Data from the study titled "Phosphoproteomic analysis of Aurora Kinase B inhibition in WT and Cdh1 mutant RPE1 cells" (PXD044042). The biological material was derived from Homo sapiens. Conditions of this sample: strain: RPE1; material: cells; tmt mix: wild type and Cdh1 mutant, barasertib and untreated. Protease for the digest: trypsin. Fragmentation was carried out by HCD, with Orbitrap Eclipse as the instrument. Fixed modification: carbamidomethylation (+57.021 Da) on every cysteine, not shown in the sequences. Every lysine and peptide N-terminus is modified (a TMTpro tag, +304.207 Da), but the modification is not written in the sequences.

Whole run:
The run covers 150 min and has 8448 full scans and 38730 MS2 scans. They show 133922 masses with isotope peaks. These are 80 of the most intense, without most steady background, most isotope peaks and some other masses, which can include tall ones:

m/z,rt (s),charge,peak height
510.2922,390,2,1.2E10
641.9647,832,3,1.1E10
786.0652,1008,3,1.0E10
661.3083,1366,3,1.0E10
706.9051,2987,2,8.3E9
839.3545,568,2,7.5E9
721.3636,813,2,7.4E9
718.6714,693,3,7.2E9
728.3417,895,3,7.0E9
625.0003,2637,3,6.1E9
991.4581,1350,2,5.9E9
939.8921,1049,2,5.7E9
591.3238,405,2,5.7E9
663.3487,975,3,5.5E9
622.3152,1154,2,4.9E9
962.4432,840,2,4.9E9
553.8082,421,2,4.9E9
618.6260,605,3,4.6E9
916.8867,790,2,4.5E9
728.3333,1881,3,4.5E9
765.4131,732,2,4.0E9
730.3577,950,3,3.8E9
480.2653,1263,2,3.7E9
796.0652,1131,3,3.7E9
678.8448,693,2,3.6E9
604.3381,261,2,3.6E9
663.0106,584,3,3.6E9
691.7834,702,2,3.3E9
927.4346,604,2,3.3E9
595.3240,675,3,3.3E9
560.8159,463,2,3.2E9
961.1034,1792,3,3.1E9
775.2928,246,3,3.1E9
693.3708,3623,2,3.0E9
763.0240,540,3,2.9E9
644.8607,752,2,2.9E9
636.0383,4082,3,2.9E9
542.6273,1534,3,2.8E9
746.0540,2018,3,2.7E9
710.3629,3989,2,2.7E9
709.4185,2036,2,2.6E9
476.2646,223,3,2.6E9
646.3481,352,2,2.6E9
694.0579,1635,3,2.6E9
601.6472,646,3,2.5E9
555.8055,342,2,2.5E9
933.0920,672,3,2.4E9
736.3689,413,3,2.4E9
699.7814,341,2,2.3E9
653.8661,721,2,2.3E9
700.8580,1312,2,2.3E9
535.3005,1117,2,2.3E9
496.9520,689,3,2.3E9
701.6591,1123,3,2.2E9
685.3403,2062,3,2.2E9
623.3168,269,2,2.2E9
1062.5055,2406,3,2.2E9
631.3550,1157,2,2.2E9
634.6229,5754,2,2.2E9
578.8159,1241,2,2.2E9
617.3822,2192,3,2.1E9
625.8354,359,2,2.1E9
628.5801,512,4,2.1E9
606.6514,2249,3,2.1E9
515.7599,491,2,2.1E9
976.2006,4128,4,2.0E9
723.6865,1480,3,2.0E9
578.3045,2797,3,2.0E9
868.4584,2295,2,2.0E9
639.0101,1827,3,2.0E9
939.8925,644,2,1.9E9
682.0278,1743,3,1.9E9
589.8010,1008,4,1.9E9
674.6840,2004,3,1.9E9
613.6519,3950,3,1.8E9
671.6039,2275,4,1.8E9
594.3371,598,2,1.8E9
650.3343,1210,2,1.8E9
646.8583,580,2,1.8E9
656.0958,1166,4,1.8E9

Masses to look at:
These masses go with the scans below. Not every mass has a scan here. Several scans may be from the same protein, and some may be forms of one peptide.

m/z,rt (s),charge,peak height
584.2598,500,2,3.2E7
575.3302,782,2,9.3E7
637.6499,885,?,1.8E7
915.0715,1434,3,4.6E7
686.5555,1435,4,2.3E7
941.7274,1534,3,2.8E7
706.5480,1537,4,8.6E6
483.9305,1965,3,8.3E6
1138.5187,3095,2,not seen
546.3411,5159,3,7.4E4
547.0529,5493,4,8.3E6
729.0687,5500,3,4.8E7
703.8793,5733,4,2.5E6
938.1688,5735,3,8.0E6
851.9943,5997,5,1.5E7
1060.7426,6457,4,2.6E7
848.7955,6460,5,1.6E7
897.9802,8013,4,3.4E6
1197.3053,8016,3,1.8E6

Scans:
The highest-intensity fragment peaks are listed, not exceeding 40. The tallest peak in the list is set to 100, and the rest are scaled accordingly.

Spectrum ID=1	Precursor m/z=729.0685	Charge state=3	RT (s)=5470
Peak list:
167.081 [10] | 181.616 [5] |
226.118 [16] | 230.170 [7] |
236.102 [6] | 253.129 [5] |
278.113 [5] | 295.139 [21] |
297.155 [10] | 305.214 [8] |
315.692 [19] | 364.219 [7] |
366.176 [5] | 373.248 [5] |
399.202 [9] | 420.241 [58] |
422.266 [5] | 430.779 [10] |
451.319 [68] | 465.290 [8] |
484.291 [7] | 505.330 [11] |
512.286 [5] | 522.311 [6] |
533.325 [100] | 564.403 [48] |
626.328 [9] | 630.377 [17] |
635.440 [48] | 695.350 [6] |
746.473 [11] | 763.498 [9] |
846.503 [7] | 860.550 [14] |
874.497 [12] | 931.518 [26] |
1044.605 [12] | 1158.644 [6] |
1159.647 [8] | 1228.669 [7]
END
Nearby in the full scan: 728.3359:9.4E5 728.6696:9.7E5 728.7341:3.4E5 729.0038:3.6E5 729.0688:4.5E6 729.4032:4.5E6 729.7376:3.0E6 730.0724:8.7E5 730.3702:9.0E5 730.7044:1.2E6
Ions assigned:
  451.32 y1 +K
  564.40 y2 +L
  635.44 y3 +A
  763.50 y4 +Q
  860.55 y5 +P
  430.78 y5²⁺
  420.24 b1 +D
  533.33 b2 +L
  630.38 b3 +P
  874.50 b5 +PF
  931.52 b6 +G
  1044.61 b7 +I
  1158.64 b8 +N
  746.47 y4-NH3
  422.27 y5-NH3²⁺
  465.29 y6-H3PO4²⁺
  522.31 y7-H3PO4²⁺
  505.33 a2
  846.50 a5
  226.12 internal PQ
  297.16 internal PQA
  399.20 internal PPFG
  512.29 internal PPFGI
  626.33 internal PPFGIN
  305.21 cleaved tag
  1159.65 b8 iso1
Candidate: DLPPFGINS[Phospho]PQALK
Confidence in the match: very strong, 99%
Protein: Rap guanine nucleotide exchange factor 2 (RAPGEF2, Q9Y4G8)

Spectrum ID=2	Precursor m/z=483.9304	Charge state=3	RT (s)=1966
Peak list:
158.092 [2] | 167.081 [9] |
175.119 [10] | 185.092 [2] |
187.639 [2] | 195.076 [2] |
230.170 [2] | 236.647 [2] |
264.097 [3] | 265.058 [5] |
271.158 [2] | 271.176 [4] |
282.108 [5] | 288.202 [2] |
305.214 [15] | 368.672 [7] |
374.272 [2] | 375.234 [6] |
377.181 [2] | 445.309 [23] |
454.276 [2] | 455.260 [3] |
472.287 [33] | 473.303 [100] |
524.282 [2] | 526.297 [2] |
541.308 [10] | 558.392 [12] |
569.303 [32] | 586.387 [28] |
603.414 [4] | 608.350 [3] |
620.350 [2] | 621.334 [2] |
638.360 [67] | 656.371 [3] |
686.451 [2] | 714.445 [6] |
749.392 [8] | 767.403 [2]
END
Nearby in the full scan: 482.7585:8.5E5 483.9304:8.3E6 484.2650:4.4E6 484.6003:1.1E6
Ions assigned:
  175.12 y1 +R
  288.20 y2 +I
  375.23 y3 +S
  472.29 y4 +P
  236.65 y4²⁺
  368.67 y6²⁺ +PS[Phospho]
  473.30 b2 +PA
  586.39 b3 +L
  714.45 b4 +Q
  158.09 y1-NH3
  271.18 y2-NH3
  454.28 y4-H2O
  455.26 y4-NH3
  541.31 y5-H3PO4
  271.16 y5-H3PO4²⁺
  638.36 y6-H3PO4
  374.27 a1
  445.31 a2
  558.39 a3
  686.45 a4
  167.08 internal PS-H2O
  185.09 internal PS
  265.06 internal PS[Phospho]
  305.21 cleaved tag
Candidate: PALQPS[Phospho]PSIR
Confidence in the match: very strong, 99%
Protein: TBC1 domain family member 10A (TBC1D10A, Q9BXI6)

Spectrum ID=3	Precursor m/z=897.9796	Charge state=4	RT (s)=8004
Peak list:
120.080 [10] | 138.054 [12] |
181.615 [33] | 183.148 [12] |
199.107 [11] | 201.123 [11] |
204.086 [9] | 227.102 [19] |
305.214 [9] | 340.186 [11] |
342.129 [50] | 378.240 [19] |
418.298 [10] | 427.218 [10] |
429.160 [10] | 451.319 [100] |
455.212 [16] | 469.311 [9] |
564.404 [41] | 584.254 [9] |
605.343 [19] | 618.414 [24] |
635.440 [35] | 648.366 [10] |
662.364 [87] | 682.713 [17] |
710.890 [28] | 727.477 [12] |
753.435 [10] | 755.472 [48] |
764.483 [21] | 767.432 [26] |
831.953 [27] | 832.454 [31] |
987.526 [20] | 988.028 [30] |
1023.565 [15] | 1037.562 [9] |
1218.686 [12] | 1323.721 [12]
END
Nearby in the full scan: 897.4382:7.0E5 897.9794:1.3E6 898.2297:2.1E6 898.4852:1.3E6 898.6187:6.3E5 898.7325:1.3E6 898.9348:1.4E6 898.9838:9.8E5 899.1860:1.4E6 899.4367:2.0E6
Ions assigned:
  451.32 y1 +K
  564.40 y2 +I
  635.44 y3 +A
  764.48 y4 +E
  1218.69 y8
  418.30 b1 +I
  618.41 b3 +SL
  755.47 b4 +H
  378.24 b4²⁺
  605.34 b8²⁺
  1323.72 b9 +N
  662.36 b9²⁺
  710.89 b10²⁺ +P
  767.43 b11²⁺ +I
  831.95 b12²⁺ +E
  987.53 b15-H3PO4²⁺
  727.48 a4
  199.11 internal PE-CO
  201.12 internal SL
  227.10 internal PE
  340.19 internal PIE
  342.13 internal PED
  427.22 internal LSPE
  429.16 internal SPED
  455.21 internal PIED
  584.25 internal PEDLE
  305.21 cleaved tag
  832.45 b12²⁺ iso1
  988.03 b15-H3PO4²⁺ iso1
Candidate: ISLHPIEDNPIEEIS[Phospho]VLSPEDLEAIK
Confidence in the match: moderate, 65%
Other contenders: ISLHPIEDNPIEEISVLS[Phospho]PEDLEAIK, very weak, 30%
Positional isomers that this scan does not fully resolve.
Protein: Structural maintenance of chromosomes protein 4 (SMC4, Q9NTJ3)

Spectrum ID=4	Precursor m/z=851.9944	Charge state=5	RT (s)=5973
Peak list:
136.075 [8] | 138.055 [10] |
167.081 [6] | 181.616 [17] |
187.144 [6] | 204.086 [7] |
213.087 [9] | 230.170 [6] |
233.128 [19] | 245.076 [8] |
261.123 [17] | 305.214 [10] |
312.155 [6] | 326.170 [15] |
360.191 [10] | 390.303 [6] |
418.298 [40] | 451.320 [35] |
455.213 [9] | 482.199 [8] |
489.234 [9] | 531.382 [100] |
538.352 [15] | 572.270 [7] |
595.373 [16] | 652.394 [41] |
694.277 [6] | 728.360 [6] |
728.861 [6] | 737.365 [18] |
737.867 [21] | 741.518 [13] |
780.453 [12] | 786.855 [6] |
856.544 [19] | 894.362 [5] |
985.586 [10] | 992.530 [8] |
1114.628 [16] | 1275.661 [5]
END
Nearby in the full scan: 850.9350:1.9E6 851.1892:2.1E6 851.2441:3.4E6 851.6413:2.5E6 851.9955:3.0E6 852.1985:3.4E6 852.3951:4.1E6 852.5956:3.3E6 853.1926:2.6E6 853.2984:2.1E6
Ions assigned:
  451.32 y1 +K
  538.35 y2 +S
  595.37 y3 +G
  652.39 y4 +G
  780.45 y6 +GA
  992.53 y8 +PD
  418.30 b1 +L
  531.38 b2 +I
  741.52 b4 +PL
  856.54 b5 +D
  985.59 b6 +E
  1114.63 b7 +E
  737.37 y15-H3PO4²⁺
  390.30 a1
  213.09 internal PD
  233.13 internal PY-CO
  245.08 internal DE
  261.12 internal PY
  326.17 internal PLD
  360.19 internal PYV
  455.21 internal PLDE
  489.23 internal PYVE
  136.08 imm(Y)
  305.21 cleaved tag
  737.87 y15-H3PO4²⁺ iso1
Candidate: LIPLDEECSM[Oxidation]DETPYVETLEPGGSGGS[Phospho]PDGAGGSK
Confidence in the match: moderate, 65%
Other contenders: LIPLDEECSM[Oxidation]DETPYVETLEPGGS[Phospho]GGSPDGAGGSK, very weak, 15%
Positional isomers that this scan does not fully resolve.
Protein: Serine/threonine-protein phosphatase 1 regulatory subunit 10 (PPP1R10, Q96QC0), if the peptide is right

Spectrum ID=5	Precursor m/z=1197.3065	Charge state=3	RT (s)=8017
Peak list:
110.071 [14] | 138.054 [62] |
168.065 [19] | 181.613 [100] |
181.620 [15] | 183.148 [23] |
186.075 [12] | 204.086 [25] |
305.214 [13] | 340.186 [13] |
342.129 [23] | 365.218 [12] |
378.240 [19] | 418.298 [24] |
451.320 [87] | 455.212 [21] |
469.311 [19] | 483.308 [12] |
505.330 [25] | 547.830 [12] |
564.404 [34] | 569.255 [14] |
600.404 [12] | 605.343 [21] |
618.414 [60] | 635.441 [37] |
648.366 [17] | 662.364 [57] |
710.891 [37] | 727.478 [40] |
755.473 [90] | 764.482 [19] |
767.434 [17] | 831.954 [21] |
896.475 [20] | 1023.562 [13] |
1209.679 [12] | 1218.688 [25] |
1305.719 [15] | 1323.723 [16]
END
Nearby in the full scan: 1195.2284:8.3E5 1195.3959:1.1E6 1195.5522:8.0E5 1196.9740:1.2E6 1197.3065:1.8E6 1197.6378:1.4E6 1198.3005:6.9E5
Ions assigned:
  451.32 y1 +K
  564.40 y2 +I
  635.44 y3 +A
  764.48 y4 +E
  1218.69 y8
  1305.72 y9 +S
  418.30 b1 +I
  505.33 b2 +S
  618.41 b3 +L
  755.47 b4 +H
  378.24 b4²⁺
  483.31 b6²⁺ +PI
  547.83 b7²⁺ +E
  1209.68 b8 +D
  605.34 b8²⁺
  1323.72 b9 +N
  662.36 b9²⁺
  710.89 b10²⁺ +P
  767.43 b11²⁺ +I
  831.95 b12²⁺ +E
  896.48 b13²⁺ +E
  600.40 b3-H2O
  727.48 a4
  340.19 internal PIE
  342.13 internal PED
  455.21 internal PIED
  569.26 internal PIEDN
  110.07 imm(H)
  305.21 cleaved tag
Candidate: ISLHPIEDNPIEEIS[Phospho]VLSPEDLEAIK with an M+1 precursor
Confidence in the match: moderate, 70%
Other contenders: ISLHPIEDNPIEEISVLS[Phospho]PEDLEAIK with an M+1 precursor, very weak, 30%
Positional isomers that this scan does not fully resolve.
Protein: Structural maintenance of chromosomes protein 4 (SMC4, Q9NTJ3)

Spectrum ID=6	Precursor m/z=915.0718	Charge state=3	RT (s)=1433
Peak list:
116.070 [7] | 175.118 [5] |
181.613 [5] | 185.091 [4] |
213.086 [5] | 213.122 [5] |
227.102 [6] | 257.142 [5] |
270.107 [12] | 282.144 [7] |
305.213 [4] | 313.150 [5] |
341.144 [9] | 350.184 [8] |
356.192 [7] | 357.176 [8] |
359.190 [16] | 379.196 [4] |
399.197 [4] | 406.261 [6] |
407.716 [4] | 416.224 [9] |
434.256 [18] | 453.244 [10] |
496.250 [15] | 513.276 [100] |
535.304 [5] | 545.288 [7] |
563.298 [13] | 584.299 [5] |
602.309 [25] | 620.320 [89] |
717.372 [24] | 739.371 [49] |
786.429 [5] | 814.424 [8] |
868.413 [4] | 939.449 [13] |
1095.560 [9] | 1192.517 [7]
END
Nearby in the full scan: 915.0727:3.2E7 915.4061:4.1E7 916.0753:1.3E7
Ions assigned:
  175.12 y1 +R
  416.22 y4 +PSG
  513.28 y5 +P
  257.14 y5²⁺
  739.37 y7 +PE
  868.41 y8 +E
  939.45 y9 +A
  434.26 b1 +E
  563.30 b2 +E
  620.32 b3 +G
  717.37 b4 +P
  814.42 b5 +P
  1095.56 b8 +PPS
  399.20 y4-NH3
  496.25 y5-NH3
  313.15 y6-NH3²⁺
  545.29 b2-H2O
  602.31 b3-H2O
  406.26 a1
  535.30 a2
  786.43 a5
  185.09 internal PS
  213.09 internal PD
  227.10 internal EP
  270.11 internal PDG
  282.14 internal PPS
  341.14 internal PDGA
  379.20 internal PPPS
  305.21 cleaved tag
Candidate: EEGPPPPSPDGASS[Phospho]DAEPEPPSGR
Confidence in the match: weak, 45%
Other contenders: EEGPPPPSPDGAS[Phospho]SDAEPEPPSGR, weak, 40%; EEGPPPPS[Phospho]PDGASSDAEPEPPSGR, very weak, 10%
Positional isomers that this scan does not fully resolve.
Protein: Structural maintenance of chromosomes protein 4 (SMC4, Q9NTJ3)

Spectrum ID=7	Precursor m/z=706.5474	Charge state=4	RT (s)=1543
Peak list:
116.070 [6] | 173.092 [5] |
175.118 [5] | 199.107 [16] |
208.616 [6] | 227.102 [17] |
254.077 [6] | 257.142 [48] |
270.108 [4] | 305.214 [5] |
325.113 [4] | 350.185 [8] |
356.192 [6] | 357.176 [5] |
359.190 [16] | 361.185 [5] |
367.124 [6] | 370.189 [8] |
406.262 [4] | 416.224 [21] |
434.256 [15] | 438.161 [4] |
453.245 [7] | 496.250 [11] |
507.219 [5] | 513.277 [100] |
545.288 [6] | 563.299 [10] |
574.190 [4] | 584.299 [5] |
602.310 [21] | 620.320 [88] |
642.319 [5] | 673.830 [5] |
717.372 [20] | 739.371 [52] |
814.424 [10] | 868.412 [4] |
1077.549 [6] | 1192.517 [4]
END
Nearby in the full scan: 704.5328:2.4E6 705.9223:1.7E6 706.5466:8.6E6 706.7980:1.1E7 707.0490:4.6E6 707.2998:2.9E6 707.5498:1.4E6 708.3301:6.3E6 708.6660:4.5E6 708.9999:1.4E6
Ions assigned:
  175.12 y1 +R
  416.22 y4 +PSG
  208.62 y4²⁺
  513.28 y5 +P
  257.14 y5²⁺
  642.32 y6 +E
  739.37 y7 +P
  370.19 y7²⁺
  868.41 y8 +E
  434.26 b1 +E
  563.30 b2 +E
  620.32 b3 +G
  717.37 b4 +P
  814.42 b5 +P
  496.25 y5-NH3
  361.19 y7-H2O²⁺
  545.29 b2-H2O
  602.31 b3-H2O
  1077.55 b8-H3PO4
  406.26 a1
  199.11 internal EP-CO
  227.10 internal EP
  270.11 internal PDG
  574.19 internal PPS[Phospho]PD
  305.21 cleaved tag
Candidate: EEGPPPPS[Phospho]PDGASS[Phospho]DAEPEPPSGR
Confidence in the match: weak, 50%
Other contenders: EEGPPPPS[Phospho]PDGAS[Phospho]SDAEPEPPSGR, weak, 45%
Positional isomers that this scan does not fully resolve.
Protein: Structural maintenance of chromosomes protein 4 (SMC4, Q9NTJ3)

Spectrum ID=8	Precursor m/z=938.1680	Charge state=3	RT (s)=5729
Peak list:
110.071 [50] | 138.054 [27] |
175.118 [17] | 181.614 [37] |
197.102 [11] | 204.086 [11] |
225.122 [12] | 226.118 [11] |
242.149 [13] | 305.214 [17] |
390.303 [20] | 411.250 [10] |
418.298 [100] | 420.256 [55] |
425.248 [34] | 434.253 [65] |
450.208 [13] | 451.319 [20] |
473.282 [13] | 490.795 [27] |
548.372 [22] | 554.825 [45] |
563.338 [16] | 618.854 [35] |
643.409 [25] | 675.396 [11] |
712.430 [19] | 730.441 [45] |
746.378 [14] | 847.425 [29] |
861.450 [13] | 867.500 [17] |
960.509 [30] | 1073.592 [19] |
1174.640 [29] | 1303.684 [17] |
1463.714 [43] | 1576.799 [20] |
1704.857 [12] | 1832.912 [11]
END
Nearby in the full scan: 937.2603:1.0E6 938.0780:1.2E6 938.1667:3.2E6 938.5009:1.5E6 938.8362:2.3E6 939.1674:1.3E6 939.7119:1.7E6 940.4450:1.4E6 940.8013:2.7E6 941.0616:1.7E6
Ions assigned:
  175.12 y1 +R
  473.28 y4 +NLA
  746.38 y7 +SGE
  847.43 y8 +T
  960.51 y9 +L
  1073.59 y10 +I
  1174.64 y11 +T
  1303.68 y12 +E
  1463.71 y13 +C
  1576.80 y14 +I
  1704.86 y15 +Q
  1832.91 y16 +Q
  418.30 b1 +I
  643.41 b3 +PQ
  730.44 b4 +S
  867.50 b5 +H
  434.25 b5²⁺
  490.80 b6²⁺ +I
  554.83 b7²⁺ +Q
  618.85 b8²⁺ +Q
  675.40 b9²⁺ +I
  712.43 b4-H2O
  425.25 b5-H2O²⁺
  861.45 b12-H2O²⁺
  390.30 a1
  226.12 internal PQ
  242.15 internal IQ
  450.21 internal PQSH
  110.07 imm(H)
  305.21 cleaved tag
Candidate: IPQSHIQQICETILTSGENLAR
Confidence in the match: very strong, 99%
Protein: Glutathione S-transferase LANCL1 (LANCL1, O43813)

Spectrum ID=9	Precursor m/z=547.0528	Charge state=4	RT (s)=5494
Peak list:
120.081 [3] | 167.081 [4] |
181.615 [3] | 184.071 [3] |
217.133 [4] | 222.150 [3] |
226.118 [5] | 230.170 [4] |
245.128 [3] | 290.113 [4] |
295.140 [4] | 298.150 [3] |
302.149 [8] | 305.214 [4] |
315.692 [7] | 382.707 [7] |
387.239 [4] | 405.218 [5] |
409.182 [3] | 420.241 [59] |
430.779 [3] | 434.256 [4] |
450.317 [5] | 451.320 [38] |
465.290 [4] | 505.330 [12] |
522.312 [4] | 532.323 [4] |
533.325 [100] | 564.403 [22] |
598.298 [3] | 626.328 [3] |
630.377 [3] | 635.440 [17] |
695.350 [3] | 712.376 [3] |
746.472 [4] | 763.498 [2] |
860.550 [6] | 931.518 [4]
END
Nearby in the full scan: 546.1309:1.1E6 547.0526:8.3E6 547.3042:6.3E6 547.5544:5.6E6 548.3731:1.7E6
Same neutral mass as scan 1, in a different charge state and at about the same time. The peaks in common include that scan's b3, b6, y1, y2, y3, y4, y5 and y5²⁺.
Ions assigned:
  451.32 y1 +K
  564.40 y2 +L
  635.44 y3 +A
  763.50 y4 +Q
  860.55 y5 +P
  430.78 y5²⁺
  420.24 b1 +D
  533.33 b2 +L
  630.38 b3 +P
  931.52 b6 +PFG
  746.47 y4-NH3
  465.29 y6-H3PO4²⁺
  522.31 y7-H3PO4²⁺
  505.33 a2
  217.13 internal PF-CO
  226.12 internal PQ
  245.13 internal PF
  302.15 internal PFG
  626.33 internal PPFGIN
  120.08 imm(F)
  305.21 cleaved tag
Candidate: DLPPFGINS[Phospho]PQALK
Confidence in the match: very strong, 99%
Protein: Rap guanine nucleotide exchange factor 2 (RAPGEF2, Q9Y4G8)

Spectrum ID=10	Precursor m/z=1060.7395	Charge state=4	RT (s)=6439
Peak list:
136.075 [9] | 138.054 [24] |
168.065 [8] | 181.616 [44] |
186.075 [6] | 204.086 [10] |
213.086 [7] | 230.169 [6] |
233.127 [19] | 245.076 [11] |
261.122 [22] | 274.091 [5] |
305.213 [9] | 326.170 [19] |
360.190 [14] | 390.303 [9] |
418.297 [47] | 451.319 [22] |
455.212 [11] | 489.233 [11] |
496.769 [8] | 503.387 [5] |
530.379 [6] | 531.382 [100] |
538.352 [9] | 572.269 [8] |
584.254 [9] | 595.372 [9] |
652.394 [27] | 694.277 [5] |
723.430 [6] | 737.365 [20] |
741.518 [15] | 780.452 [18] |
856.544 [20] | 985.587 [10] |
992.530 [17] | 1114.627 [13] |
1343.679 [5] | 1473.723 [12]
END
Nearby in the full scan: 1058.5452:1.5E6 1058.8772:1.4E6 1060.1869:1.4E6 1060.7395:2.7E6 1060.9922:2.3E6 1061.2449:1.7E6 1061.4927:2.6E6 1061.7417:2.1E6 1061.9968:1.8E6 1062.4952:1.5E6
Ions assigned:
  451.32 y1 +K
  538.35 y2 +S
  595.37 y3 +G
  652.39 y4 +G
  723.43 y5 +A
  780.45 y6 +G
  992.53 y8 +PD
  496.77 y8²⁺
  418.30 b1 +L
  531.38 b2 +I
  741.52 b4 +PL
  856.54 b5 +D
  985.59 b6 +E
  1114.63 b7 +E
  1473.72 y15-H3PO4
  737.37 y15-H3PO4²⁺
  1343.68 b9-H2O
  390.30 a1
  503.39 a2
  213.09 internal PD
  233.13 internal PY-CO
  245.08 internal DE
  261.12 internal PY
  326.17 internal PLD
  360.19 internal PYV
  455.21 internal PLDE
  489.23 internal PYVE
  584.25 internal PLDEE
  136.08 imm(Y)
  305.21 cleaved tag
Candidate: LIPLDEECSMDETPYVETLEPGGSGGS[Phospho]PDGAGGSK
Confidence in the match: moderate, 70%
Other contenders: LIPLDEECSMDETPYVETLEPGGS[Phospho]GGSPDGAGGSK, very weak, 20%
Positional isomers that this scan does not fully resolve.
Protein: Serine/threonine-protein phosphatase 1 regulatory subunit 10 (PPP1R10, Q96QC0)

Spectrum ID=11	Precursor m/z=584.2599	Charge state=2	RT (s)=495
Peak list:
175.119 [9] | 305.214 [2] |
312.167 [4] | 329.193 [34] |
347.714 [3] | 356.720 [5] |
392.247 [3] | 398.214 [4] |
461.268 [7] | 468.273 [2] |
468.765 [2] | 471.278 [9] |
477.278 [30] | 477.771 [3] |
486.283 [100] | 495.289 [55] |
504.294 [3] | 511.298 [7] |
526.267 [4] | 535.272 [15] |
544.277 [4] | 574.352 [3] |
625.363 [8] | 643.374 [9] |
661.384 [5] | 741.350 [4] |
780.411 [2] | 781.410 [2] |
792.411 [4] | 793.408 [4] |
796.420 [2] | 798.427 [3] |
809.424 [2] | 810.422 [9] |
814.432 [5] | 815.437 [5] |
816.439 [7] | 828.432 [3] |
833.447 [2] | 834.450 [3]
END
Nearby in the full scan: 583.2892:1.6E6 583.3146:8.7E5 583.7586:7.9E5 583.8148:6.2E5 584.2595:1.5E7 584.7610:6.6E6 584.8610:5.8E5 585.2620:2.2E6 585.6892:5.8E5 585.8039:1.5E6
Ions assigned:
  175.12 y1 +R
  329.19 y3 +PG
  392.25 b1 +S
  312.17 y3-NH3
  398.21 y4-H3PO4
  511.30 y5-H3PO4
  461.27 b2-H3PO4
  574.35 b3-H3PO4
  741.35 b4-H3PO4
  535.27 p-H3PO4²⁺
  305.21 cleaved tag
Candidate: SS[Phospho]LS[Phospho]PGR
Confidence in the match: strong, 95%
Protein: Zinc finger BED domain-containing protein 6 (ZBED6, P86452) (or a close relative)

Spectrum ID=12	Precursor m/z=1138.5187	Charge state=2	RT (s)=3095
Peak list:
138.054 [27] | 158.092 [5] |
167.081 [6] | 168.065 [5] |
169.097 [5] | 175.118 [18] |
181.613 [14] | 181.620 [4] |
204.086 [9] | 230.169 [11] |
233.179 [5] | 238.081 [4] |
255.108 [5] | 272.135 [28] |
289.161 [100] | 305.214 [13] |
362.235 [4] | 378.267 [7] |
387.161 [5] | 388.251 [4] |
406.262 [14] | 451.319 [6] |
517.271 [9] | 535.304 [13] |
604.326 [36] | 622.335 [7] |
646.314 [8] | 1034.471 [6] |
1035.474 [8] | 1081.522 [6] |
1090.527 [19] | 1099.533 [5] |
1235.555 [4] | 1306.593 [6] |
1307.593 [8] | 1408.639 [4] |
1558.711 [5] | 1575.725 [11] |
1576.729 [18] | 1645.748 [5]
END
Ions assigned:
  175.12 y1 +R
  289.16 y2 +N
  517.27 y4 +LD
  646.31 y5 +E
  1034.47 y9
  406.26 b1 +T
  535.30 b2 +E
  622.34 b3 +S
  158.09 y1-NH3
  272.14 y2-NH3
  387.16 y3-NH3
  604.33 b3-H2O
  378.27 a1
  169.10 internal PA
  305.21 cleaved tag
Candidate: TESPAT[Phospho]AAETASEELDNR
Confidence in the match: weak, 50%
Other contenders: TES[Phospho]PATAAETASEELDNR, very weak, 35%
Positional isomers that this scan does not fully resolve.
Protein: Structural maintenance of chromosomes protein 4 (SMC4, Q9NTJ3)

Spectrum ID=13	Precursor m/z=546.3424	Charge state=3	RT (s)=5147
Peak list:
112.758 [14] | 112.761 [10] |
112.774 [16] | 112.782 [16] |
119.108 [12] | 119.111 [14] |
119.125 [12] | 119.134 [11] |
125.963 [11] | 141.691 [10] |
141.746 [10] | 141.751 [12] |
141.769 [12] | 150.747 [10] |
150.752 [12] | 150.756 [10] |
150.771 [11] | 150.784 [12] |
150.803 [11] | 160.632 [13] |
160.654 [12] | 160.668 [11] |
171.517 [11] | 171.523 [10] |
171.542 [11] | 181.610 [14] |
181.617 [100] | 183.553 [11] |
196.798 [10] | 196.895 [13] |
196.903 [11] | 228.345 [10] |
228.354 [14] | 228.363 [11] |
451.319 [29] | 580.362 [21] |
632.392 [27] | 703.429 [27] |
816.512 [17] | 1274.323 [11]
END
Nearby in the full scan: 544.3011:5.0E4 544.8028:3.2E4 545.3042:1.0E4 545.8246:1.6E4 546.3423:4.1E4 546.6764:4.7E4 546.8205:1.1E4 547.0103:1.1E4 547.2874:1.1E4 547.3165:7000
Ions assigned:
  451.32 y1 +K
  580.36 y2 +E
  632.39 b3 +VLD
  703.43 b4 +A
  816.51 b5 +I
Candidate: VLDAIIQEK
Confidence in the match: strong, 90%
Protein: Structural maintenance of chromosomes protein 4 (SMC4, Q9NTJ3)

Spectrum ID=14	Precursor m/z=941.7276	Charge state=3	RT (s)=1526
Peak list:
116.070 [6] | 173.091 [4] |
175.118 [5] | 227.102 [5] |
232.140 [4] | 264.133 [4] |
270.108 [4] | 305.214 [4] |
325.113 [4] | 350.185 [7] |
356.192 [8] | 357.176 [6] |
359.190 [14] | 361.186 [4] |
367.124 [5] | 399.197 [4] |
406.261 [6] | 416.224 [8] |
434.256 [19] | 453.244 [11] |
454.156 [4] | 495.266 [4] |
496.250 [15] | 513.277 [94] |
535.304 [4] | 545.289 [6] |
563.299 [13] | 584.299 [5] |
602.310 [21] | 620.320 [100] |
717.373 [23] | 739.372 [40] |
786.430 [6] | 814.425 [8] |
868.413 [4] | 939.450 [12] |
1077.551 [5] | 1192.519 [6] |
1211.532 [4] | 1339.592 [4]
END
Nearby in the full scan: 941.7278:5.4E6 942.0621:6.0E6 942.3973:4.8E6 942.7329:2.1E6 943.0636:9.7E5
Ions assigned:
  175.12 y1 +R
  232.14 y2 +G
  416.22 y4 +PS
  513.28 y5 +P
  739.37 y7 +PE
  868.41 y8 +E
  939.45 y9 +A
  434.26 b1 +E
  563.30 b2 +E
  620.32 b3 +G
  717.37 b4 +P
  814.43 b5 +P
  399.20 y4-NH3
  495.27 y5-H2O
  496.25 y5-NH3
  361.19 y7-H2O²⁺
  545.29 b2-H2O
  602.31 b3-H2O
  1077.55 b8-H3PO4
  406.26 a1
  535.30 a2
  786.43 a5
  227.10 internal EP
  270.11 internal PDG
  305.21 cleaved tag
Candidate: EEGPPPPS[Phospho]PDGASS[Phospho]DAEPEPPSGR
Confidence in the match: weak, 45%
Other contenders: EEGPPPPS[Phospho]PDGAS[Phospho]SDAEPEPPSGR, weak, 40%; EEGPPPPSPDGAS[Phospho]S[Phospho]DAEPEPPSGR, very weak, 10%
Positional isomers that this scan does not fully resolve.
Protein: Structural maintenance of chromosomes protein 4 (SMC4, Q9NTJ3)

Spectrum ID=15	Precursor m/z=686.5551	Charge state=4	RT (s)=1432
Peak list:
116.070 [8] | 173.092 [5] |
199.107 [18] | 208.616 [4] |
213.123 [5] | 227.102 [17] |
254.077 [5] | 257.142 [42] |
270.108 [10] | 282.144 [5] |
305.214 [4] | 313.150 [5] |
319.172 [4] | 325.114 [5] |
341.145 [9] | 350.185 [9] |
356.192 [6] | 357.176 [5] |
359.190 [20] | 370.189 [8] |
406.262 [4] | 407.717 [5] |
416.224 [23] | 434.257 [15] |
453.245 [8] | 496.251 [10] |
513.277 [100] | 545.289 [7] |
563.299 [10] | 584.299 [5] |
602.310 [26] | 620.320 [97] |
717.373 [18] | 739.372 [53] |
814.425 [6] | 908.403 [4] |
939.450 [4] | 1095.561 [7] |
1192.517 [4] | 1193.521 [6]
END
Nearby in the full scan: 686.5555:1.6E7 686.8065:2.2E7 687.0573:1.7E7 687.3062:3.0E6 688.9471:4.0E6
Ions assigned:
  319.17 y3 +SGR
  416.22 y4 +P
  208.62 y4²⁺
  513.28 y5 +P
  257.14 y5²⁺
  739.37 y7 +PE
  370.19 y7²⁺
  939.45 y9 +AE
  434.26 b1 +E
  563.30 b2 +E
  620.32 b3 +G
  717.37 b4 +P
  814.43 b5 +P
  1095.56 b8 +PPS
  496.25 y5-NH3
  313.15 y6-NH3²⁺
  545.29 b2-H2O
  602.31 b3-H2O
  406.26 a1
  199.11 internal EP-CO
  227.10 internal EP
  270.11 internal PDG
  282.14 internal PPS
  341.15 internal PDGA
  305.21 cleaved tag
Candidate: EEGPPPPSPDGAS[Phospho]SDAEPEPPSGR
Confidence in the match: weak, 40%
Other contenders: EEGPPPPSPDGASS[Phospho]DAEPEPPSGR, very weak, 35%; EEGPPPPS[Phospho]PDGASSDAEPEPPSGR, very weak, 10%
Positional isomers that this scan does not fully resolve.
Protein: Structural maintenance of chromosomes protein 4 (SMC4, Q9NTJ3)

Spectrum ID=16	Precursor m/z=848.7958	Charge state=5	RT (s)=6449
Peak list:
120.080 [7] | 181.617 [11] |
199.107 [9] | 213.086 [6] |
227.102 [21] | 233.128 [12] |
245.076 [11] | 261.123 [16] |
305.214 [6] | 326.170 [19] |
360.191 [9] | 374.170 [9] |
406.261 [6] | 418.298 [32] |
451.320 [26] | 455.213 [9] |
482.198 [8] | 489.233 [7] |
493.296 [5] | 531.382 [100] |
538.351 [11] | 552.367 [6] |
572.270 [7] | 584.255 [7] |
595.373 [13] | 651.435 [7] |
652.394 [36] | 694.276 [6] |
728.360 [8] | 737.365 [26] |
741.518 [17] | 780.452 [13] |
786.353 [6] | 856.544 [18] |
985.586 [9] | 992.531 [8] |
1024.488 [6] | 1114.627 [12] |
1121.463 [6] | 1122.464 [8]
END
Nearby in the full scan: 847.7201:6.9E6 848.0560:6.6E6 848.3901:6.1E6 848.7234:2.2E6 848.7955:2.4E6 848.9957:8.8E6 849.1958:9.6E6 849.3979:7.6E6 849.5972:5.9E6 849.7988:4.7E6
Ions assigned:
  451.32 y1 +K
  538.35 y2 +S
  595.37 y3 +G
  652.39 y4 +G
  780.45 y6 +GA
  992.53 y8 +PD
  786.35 y15²⁺
  418.30 b1 +L
  531.38 b2 +I
  741.52 b4 +PL
  856.54 b5 +D
  985.59 b6 +E
  1114.63 b7 +E
  737.37 y15-H3PO4²⁺
  199.11 internal TP
  213.09 internal PD
  227.10 internal EP
  233.13 internal PY-CO
  245.08 internal DE
  261.12 internal PY
  326.17 internal PLD
  360.19 internal PYV
  455.21 internal PLDE
  489.23 internal PYVE
  584.26 internal PLDEE
  305.21 cleaved tag
Candidate: LIPLDEECSMDETPYVETLEPGGSGGS[Phospho]PDGAGGSK
Confidence in the match: moderate, 70%
Other contenders: LIPLDEECSMDETPYVETLEPGGS[Phospho]GGSPDGAGGSK, very weak, 20%
Positional isomers that this scan does not fully resolve.
Protein: Serine/threonine-protein phosphatase 1 regulatory subunit 10 (PPP1R10, Q96QC0)

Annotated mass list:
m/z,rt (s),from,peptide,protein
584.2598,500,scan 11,SS[Phospho]LS[Phospho]PGR,ZBED6 (or a close relative)
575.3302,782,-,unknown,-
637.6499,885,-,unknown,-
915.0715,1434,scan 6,EEGPPPPSPDGASS[Phospho]DAEPEPPSGR (site uncertain),SMC4
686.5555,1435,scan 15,EEGPPPPSPDGAS[Phospho]SDAEPEPPSGR (site uncertain),SMC4
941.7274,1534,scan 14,EEGPPPPS[Phospho]PDGASS[Phospho]DAEPEPPSGR (site uncertain),SMC4
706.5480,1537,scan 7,EEGPPPPS[Phospho]PDGASS[Phospho]DAEPEPPSGR (site uncertain),SMC4
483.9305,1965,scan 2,PALQPS[Phospho]PSIR,TBC1D10A
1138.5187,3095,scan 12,TESPAT[Phospho]AAETASEELDNR (site uncertain),SMC4
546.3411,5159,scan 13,VLDAIIQEK,SMC4
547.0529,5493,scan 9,DLPPFGINS[Phospho]PQALK,RAPGEF2
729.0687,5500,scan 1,DLPPFGINS[Phospho]PQALK,RAPGEF2
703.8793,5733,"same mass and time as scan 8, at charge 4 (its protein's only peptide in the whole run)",IPQSHIQQICETILTSGENLAR,LANCL1 (rests on one peptide)
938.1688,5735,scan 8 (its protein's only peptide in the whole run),IPQSHIQQICETILTSGENLAR,LANCL1 (rests on one peptide)
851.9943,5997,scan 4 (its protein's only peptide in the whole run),LIPLDEECSM[Oxidation]DETPYVETLEPGGSGGS[Phospho]PDGAGGSK (uncertain),"PPP1R10, if the peptide is right (rests on one peptide)"
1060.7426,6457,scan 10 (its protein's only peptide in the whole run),LIPLDEECSMDETPYVETLEPGGSGGS[Phospho]PDGAGGSK (site uncertain),PPP1R10 (rests on one peptide)
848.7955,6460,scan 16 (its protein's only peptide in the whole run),LIPLDEECSMDETPYVETLEPGGSGGS[Phospho]PDGAGGSK (site uncertain),PPP1R10 (rests on one peptide)
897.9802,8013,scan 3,ISLHPIEDNPIEEIS[Phospho]VLSPEDLEAIK (site uncertain),SMC4
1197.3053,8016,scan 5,ISLHPIEDNPIEEIS[Phospho]VLSPEDLEAIK with an M+1 precursor (site uncertain),SMC4

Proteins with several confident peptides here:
- Scans 3, 5, 6, 7, 12, 13, 14 and 15: 4 peptides of Structural maintenance of chromosomes protein 4 (SMC4, Q9NTJ3). These scans cover residues 15-56, 599-607 and 1042-1067 of its 1288 residues.